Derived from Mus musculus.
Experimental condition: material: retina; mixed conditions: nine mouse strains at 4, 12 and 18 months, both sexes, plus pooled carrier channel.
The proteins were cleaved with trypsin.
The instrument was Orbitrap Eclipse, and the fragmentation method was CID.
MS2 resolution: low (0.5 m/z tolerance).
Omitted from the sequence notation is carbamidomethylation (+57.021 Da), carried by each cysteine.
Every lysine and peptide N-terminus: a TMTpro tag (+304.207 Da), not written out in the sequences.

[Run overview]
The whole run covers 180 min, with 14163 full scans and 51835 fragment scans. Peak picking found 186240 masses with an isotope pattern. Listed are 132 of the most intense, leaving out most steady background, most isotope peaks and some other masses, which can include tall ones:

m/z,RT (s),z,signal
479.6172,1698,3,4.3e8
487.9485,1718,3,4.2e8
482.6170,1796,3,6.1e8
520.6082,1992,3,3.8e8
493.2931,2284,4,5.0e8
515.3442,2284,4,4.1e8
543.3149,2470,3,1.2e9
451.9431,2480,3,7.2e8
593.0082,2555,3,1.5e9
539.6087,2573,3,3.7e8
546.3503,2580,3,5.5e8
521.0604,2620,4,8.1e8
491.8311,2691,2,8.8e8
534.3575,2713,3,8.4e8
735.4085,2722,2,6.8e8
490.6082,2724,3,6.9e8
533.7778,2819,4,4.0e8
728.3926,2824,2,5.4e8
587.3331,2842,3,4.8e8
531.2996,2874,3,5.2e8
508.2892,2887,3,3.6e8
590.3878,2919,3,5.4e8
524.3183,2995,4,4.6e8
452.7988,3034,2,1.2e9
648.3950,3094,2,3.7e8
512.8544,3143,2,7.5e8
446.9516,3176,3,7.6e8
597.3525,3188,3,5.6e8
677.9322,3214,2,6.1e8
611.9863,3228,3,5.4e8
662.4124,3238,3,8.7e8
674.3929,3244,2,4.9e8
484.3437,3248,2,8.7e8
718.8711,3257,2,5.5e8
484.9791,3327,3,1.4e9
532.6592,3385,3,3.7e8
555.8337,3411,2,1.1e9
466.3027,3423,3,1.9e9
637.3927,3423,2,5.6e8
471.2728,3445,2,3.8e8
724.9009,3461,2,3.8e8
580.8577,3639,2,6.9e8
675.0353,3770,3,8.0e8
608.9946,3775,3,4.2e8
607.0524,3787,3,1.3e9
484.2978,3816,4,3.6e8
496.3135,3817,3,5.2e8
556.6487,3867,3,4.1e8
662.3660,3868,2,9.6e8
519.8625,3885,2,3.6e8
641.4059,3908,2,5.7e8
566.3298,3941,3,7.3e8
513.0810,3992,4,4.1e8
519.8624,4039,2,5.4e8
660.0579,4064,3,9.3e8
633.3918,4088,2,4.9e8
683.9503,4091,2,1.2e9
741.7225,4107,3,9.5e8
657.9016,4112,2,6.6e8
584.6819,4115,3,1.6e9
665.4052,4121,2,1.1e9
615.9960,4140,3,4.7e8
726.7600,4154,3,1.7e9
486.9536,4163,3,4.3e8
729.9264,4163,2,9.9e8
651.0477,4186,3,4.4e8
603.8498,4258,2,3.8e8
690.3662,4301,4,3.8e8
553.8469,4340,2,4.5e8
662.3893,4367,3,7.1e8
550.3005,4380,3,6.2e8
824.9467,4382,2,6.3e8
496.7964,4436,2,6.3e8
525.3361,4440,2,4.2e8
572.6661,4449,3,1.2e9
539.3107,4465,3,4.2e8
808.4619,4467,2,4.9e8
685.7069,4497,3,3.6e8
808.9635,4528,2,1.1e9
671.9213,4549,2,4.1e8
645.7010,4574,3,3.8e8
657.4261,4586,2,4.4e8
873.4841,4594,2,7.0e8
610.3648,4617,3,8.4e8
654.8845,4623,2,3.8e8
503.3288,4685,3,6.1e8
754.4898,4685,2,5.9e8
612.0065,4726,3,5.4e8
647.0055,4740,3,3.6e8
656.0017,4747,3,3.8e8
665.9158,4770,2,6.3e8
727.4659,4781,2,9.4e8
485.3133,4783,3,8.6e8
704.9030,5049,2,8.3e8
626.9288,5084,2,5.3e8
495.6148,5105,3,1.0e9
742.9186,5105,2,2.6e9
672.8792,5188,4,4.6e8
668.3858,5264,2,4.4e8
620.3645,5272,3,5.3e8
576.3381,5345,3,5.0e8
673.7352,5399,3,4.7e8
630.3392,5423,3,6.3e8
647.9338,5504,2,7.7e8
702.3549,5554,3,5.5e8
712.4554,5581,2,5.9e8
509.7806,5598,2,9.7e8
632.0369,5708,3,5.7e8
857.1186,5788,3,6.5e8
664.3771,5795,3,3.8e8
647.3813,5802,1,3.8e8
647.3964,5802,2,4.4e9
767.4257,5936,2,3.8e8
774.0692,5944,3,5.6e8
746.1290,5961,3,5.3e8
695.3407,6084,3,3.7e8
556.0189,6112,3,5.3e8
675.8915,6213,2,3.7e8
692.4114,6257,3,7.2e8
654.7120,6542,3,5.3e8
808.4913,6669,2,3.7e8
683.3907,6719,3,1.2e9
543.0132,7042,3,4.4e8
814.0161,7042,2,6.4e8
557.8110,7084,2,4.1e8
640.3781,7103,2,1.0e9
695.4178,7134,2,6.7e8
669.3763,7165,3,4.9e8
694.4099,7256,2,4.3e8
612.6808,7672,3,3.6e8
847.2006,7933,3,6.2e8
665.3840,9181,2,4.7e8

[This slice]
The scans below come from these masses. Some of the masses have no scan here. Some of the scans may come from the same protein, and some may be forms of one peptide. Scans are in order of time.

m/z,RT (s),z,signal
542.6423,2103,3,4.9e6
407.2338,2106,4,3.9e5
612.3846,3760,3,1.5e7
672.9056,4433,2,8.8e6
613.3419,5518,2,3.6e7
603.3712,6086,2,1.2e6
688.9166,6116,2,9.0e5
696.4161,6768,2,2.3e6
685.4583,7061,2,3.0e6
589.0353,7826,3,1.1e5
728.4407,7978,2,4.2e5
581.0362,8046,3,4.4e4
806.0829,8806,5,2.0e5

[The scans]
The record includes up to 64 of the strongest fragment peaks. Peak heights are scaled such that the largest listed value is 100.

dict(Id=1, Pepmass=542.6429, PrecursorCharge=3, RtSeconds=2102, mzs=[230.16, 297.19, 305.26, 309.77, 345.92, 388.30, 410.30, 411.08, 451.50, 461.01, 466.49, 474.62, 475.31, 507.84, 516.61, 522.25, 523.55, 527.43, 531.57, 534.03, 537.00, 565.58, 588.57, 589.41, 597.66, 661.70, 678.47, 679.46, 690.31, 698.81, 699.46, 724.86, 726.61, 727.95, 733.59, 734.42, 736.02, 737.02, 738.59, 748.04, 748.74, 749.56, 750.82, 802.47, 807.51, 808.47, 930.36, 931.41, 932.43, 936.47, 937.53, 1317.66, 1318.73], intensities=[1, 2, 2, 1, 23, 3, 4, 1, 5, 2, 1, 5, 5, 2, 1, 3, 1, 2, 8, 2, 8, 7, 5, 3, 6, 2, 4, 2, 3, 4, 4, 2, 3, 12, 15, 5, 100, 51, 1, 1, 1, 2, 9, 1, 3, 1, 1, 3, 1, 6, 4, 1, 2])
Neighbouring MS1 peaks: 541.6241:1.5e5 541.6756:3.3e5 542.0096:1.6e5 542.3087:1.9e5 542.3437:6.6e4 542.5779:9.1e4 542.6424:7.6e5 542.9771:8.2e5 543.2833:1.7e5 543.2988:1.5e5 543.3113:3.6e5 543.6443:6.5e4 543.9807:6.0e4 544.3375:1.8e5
Identified fragments:
451.50 → y1 +K
565.58 → y2 +N
678.47 → y3 +L
807.51 → y4 +E
936.47 → y5 +E
690.31 → b3 +RND
345.92 → b3++
410.30 → b4++ +E
531.57 → b6++ +EL
588.57 → b7++ +N
537.00 → prec-H2O+++
679.46 → y3 isotope
808.47 → y4 isotope
937.53 → y5 isotope
Leading candidate: RNDEELNK (very high, 99%)

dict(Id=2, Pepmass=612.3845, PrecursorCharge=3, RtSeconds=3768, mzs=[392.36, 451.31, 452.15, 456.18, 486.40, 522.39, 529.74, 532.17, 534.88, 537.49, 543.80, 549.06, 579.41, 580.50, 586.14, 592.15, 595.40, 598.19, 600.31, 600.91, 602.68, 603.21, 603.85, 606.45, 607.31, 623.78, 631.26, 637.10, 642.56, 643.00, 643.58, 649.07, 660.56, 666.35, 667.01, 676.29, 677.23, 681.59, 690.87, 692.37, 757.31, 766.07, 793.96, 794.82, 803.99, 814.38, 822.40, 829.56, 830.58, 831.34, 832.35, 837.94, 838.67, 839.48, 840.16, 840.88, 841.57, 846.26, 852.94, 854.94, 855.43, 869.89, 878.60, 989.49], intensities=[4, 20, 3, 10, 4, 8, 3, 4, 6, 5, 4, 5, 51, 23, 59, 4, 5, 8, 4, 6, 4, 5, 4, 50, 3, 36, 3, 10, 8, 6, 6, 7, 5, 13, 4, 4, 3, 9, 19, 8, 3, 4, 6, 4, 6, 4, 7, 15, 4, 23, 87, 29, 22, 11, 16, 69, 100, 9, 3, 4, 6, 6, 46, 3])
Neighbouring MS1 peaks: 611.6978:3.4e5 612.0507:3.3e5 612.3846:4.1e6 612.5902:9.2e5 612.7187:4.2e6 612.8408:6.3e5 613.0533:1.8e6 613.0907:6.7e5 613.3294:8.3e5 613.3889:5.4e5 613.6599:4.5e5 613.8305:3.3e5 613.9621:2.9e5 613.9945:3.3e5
Identified fragments: nothing assigned
Leading candidate: unknown

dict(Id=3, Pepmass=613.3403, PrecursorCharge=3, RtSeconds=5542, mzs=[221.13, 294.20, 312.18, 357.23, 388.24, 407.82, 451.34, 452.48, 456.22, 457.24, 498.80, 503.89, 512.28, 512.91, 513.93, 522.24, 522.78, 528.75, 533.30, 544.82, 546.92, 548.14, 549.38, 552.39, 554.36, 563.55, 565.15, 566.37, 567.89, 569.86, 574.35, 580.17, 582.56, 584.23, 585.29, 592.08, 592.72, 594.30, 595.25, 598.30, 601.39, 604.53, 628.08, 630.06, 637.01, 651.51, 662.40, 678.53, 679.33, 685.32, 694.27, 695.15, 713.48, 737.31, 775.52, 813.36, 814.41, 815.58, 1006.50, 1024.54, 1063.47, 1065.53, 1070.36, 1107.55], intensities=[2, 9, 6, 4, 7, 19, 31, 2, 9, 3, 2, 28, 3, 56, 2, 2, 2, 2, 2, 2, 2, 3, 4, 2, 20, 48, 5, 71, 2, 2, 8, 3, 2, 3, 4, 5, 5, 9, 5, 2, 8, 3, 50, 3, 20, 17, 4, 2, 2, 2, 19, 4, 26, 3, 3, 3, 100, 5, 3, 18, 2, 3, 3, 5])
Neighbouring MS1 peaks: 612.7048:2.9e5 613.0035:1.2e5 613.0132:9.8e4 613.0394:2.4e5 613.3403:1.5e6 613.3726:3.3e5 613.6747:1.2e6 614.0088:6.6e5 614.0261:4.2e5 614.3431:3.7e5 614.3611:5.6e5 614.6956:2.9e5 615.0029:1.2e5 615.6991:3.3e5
Identified fragments:
451.34 → y1 +K
566.37 → y2 +D
713.48 → y3 +F
357.23 → y3++
594.30 → y7++
552.39 → b2 +CS
651.51 → b3 +V
456.22 → b5++ +YP
563.55 → b7++ +LT
637.01 → b8++ +F
694.27 → b9++ +D
549.38 → y2-NH3
1107.55 → b7-H2O
554.36 → b7-H2O++
628.08 → b8-H2O++
685.32 → b9-H2O++
407.82 → y4++ or b4++
503.89 → b6-H2O++ or y6-H2O++
512.91 → y6++ or b6++
814.41 → b4 or y4
1024.54 → b6 or y6
452.48 → y1 isotope
Leading candidate: CSVYPLTFDK (very high, 99%)

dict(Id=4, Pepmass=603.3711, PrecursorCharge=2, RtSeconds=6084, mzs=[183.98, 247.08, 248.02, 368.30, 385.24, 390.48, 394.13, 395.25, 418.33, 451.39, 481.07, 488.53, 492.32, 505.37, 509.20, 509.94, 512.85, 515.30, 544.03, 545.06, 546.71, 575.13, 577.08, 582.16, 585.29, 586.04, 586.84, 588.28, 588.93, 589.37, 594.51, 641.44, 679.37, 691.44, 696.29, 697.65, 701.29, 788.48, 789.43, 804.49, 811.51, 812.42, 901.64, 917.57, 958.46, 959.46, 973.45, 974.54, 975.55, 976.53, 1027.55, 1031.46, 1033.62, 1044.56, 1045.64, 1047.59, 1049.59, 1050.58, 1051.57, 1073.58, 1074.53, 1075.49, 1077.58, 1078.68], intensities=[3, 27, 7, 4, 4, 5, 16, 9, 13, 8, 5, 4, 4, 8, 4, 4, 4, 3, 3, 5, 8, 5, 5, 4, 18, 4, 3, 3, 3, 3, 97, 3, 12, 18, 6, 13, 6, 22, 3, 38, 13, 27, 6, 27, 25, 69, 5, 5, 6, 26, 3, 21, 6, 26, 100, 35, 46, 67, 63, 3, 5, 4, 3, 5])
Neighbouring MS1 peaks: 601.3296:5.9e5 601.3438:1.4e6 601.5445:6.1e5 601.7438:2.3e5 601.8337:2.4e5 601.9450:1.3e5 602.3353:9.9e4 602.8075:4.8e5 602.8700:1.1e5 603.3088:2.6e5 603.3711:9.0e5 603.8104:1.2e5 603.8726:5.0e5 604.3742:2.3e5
Identified fragments:
515.30 → y4
788.48 → y6 +SW
418.33 → b1 +L
505.37 → b2 +S
691.44 → b3 +W
804.49 → b4 +I
917.57 → b5 +L
385.24 → y3-NH3
594.51 → prec-H2O++
789.43 → y6 isotope
Leading candidate: LSWILNR (low, 50%); LSWLINR (low, 50%)

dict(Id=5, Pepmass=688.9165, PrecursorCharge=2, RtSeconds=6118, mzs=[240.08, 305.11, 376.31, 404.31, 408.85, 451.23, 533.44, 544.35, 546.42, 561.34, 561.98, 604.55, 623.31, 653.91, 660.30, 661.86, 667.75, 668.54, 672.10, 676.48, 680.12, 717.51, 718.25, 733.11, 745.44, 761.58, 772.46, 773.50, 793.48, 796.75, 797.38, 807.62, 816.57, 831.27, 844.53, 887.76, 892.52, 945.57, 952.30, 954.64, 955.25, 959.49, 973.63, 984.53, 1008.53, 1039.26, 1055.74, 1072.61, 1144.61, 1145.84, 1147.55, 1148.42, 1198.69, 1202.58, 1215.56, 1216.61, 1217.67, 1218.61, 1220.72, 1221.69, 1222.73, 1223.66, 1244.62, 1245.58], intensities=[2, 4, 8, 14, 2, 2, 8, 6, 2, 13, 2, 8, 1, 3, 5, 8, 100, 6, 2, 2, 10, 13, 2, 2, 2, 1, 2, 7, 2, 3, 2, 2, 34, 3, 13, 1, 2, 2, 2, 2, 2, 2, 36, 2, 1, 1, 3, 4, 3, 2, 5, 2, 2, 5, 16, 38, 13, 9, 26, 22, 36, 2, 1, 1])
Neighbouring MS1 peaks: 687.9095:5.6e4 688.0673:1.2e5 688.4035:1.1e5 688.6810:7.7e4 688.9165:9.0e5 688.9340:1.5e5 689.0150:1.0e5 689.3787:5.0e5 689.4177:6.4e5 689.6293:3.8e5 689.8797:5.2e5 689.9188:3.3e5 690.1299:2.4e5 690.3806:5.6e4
Identified fragments:
561.34 → y5
660.30 → y6 +V
773.50 → y7 +L
844.53 → y8 +A
973.63 → y9 +E
404.31 → b1 +V
533.44 → b2 +E
604.55 → b3 +A
717.51 → b4 +L
816.57 → b5 +V
1055.74 → b8 +PAA
305.11 → y2-NH3
544.35 → y5-NH3
680.12 → prec-H2O++
Leading candidate: VEALVPAAFR (very high, 99%)

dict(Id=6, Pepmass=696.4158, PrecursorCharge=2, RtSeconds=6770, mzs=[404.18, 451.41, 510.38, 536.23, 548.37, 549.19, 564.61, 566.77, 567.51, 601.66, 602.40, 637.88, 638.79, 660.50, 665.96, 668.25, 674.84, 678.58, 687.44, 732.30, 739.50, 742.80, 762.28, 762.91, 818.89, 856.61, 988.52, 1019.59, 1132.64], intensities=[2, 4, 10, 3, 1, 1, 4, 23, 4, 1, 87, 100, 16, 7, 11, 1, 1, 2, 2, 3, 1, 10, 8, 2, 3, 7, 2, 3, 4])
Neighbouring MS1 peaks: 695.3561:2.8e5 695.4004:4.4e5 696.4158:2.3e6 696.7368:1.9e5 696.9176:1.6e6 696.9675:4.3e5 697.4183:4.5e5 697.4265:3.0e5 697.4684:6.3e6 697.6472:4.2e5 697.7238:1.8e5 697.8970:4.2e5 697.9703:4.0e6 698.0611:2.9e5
Identified fragments:
536.23 → y5
732.30 → y7 +PV
660.50 → b5
856.61 → b7 +PV
1019.59 → b8 +Y
1132.64 → b9 +L
Leading candidate: VGAGAPVYLAAV (high, 90%)

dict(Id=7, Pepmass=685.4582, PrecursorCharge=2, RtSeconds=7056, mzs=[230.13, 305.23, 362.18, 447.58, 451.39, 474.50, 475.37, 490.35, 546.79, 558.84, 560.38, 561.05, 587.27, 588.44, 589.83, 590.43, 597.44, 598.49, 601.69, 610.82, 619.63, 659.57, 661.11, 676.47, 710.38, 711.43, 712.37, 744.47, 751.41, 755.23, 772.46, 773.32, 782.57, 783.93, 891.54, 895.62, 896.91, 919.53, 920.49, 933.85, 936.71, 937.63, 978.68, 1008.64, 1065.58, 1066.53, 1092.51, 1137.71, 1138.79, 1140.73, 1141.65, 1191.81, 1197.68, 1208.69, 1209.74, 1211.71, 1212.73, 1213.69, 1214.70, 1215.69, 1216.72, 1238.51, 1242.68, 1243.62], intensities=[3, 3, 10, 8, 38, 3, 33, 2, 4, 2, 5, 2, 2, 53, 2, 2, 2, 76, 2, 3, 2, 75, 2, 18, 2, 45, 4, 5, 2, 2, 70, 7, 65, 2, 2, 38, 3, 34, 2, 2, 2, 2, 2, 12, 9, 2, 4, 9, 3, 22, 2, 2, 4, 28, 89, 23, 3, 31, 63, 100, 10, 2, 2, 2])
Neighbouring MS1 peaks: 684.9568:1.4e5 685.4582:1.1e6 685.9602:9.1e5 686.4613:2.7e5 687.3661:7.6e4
Identified fragments:
451.39 → y1 +K
598.49 → y2 +F
711.43 → y3 +I
782.57 → y4 +A
895.62 → y5 +L
1008.64 → y6 +L
362.18 → b1 +G
475.37 → b2 +L
588.44 → b3 +L
659.57 → b4 +A
772.46 → b5 +I
919.53 → b6 +F
447.58 → a2
560.38 → a3
744.47 → a5
891.54 → a6
676.47 → prec-H2O++
712.37 → y3 isotope
773.32 → b5 isotope
920.49 → b6 isotope
Leading candidate: GLLAIFK (high, 95%); GIIAIFK (very low, 5%)

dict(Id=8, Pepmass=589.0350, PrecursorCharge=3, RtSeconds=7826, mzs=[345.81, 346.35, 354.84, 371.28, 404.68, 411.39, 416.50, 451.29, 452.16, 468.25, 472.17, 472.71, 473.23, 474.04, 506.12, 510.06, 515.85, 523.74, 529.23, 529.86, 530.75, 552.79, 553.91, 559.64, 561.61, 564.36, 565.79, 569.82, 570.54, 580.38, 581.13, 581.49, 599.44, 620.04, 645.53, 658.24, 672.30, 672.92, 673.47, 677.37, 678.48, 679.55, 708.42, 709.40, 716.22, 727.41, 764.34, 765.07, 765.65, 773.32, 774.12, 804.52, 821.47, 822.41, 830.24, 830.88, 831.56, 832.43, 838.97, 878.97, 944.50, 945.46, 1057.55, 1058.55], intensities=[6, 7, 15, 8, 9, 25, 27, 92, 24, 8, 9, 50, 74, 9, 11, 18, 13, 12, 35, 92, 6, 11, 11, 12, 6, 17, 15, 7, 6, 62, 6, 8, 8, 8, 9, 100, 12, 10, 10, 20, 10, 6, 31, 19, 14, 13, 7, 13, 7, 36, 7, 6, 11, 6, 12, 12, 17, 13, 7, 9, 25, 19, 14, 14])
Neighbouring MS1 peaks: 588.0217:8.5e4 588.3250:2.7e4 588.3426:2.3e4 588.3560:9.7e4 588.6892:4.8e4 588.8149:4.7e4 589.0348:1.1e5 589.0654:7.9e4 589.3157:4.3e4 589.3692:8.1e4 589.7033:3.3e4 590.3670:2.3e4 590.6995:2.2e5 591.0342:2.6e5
Identified fragments:
451.29 → y1 +K
580.38 → y2 +E
708.42 → y3 +Q
354.84 → y3++
821.47 → y4 +L
411.39 → y4++
468.25 → y5++ +L
645.53 → b3 +VIQ
831.56 → b4 +W
416.50 → b4++
944.50 → b5 +L
473.23 → b5++
529.23 → b6++ +L
658.24 → b8++ +QE
804.52 → y4-NH3
452.16 → y1 isotope
822.41 → y4 isotope
Leading candidate: VIQWLLQEK (very high, 99%)

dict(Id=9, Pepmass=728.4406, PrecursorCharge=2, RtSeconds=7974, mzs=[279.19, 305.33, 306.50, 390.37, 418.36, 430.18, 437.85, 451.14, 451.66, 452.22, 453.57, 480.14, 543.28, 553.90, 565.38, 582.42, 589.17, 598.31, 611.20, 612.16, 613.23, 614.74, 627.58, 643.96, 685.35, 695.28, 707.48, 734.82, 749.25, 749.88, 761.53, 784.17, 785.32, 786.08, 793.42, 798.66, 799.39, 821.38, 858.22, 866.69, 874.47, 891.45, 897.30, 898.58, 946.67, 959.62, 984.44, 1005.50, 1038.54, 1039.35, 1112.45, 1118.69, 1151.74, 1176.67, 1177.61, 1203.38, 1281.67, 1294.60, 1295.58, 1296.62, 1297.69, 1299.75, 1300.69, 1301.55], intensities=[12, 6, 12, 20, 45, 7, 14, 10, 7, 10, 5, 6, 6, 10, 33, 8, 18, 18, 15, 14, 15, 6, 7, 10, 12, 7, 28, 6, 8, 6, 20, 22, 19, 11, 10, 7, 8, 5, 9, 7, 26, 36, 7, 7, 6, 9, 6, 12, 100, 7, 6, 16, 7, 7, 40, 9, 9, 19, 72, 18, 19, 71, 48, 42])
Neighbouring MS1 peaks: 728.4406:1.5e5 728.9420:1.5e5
Identified fragments:
451.14 → y3 +LYR
582.42 → y4 +M
695.28 → y5 +L
891.45 → y7 +PV
1038.54 → y8 +F
418.36 → b1 +I
565.38 → b2 +F
761.53 → b4 +PV
1005.50 → b6 +LM
1118.69 → b7 +L
1281.67 → b8 +Y
390.37 → a1
874.47 → b5 or y7-NH3
1039.35 → y8 isotope
Leading candidate: IFPVLMLYR (very high, 99%)

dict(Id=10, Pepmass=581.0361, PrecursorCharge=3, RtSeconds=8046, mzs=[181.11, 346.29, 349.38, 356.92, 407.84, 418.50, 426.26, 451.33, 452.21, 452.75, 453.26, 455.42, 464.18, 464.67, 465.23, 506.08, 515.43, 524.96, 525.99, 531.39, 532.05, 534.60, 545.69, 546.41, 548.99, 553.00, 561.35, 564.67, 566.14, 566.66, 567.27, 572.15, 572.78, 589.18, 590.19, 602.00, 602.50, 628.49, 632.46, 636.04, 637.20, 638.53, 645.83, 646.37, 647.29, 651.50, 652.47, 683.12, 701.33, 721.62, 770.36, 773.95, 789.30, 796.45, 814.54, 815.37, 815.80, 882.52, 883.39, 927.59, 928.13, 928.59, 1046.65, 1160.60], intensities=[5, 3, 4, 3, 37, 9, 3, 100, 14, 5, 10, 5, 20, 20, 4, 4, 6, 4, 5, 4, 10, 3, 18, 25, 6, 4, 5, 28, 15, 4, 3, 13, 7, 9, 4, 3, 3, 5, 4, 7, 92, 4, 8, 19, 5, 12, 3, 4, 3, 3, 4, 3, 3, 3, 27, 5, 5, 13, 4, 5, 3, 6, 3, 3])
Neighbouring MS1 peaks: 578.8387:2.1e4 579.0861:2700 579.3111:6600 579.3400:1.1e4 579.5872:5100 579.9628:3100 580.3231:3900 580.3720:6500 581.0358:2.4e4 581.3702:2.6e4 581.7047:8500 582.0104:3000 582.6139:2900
Identified fragments:
451.33 → y1 +K
651.50 → y3 +SL
418.50 → b1 +I
515.43 → b2 +P
628.49 → b3 +L
545.69 → b6++ +WIY
589.18 → b7++ +S
646.37 → b8++ +L
637.20 → b8-H2O++
407.84 → y4++ or b4++
464.18 → y5++ or b5++
814.54 → y4 or b4
452.21 → y1 isotope
652.47 → y3 isotope
Leading candidate: IPLWIYSLK (very high, 99%)

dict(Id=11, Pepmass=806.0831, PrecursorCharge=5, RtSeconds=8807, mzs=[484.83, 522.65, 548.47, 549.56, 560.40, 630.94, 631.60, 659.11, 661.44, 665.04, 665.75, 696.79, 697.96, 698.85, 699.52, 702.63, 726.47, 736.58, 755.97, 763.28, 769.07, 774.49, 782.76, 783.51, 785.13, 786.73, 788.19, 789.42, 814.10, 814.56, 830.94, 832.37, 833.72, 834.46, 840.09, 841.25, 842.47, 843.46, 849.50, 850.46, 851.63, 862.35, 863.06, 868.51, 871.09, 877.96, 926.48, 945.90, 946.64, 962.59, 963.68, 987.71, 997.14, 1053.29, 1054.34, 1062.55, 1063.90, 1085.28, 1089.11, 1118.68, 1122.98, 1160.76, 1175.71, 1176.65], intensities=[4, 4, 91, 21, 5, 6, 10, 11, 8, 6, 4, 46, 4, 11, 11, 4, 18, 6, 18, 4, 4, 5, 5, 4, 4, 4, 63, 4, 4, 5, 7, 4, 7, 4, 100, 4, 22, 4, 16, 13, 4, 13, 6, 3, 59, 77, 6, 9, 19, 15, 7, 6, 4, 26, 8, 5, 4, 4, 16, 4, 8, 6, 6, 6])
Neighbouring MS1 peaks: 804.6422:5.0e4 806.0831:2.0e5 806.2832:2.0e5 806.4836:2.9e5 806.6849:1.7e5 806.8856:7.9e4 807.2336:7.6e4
Identified fragments:
548.47 → y2 +PK
661.44 → y3 +L
698.85 → y10++
862.35 → y14++
726.47 → b7++
945.90 → b12++
1053.29 → b14++ +TI
1089.11 → b15++ +A
549.56 → y2 isotope
Leading candidate: NDEELNKLLGGVTIAQGGVLPNIQAVLLPK (high, 90%)

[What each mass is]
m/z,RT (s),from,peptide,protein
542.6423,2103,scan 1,RNDEELNK,H2ax (or a close relative)
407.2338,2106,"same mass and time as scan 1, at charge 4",RNDEELNK,H2ax (or a close relative)
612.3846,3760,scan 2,no label,-
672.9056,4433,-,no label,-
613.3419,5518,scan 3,CSVYPLTFDK,Gnb5
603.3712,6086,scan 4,LSWILNR (I or L uncertain),Nars1 (or a close relative)
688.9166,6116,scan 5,VEALVPAAFR,Lactbl1
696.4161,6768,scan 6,VGAGAPVYLAAV,H2ax (or a close relative)
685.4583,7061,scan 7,GLLAIFK,Ctnnb1 (or a close relative)
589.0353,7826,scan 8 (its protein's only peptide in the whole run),VIQWLLQEK,Atf7ip (rests on one peptide)
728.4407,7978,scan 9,IFPVLMLYR,Lactbl1
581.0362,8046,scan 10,IPLWIYSLK,Lrrc8a
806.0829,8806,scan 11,NDEELNKLLGGVTIAQGGVLPNIQAVLLPK,H2ax (or a close relative)

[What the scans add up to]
- Scans 1, 6 and 11: 3 peptides of Histone H2AX (H2ax, P27661). These scans cover residues 44-55 and 89-119 of its 143 residues. Each could also come from a close relative.
- Scans 5 and 9: 2 peptides of Lactamase, beta-like 1 (Lactbl1, S4R213). These scans cover residues 146-154 and 495-504 of its 581 residues.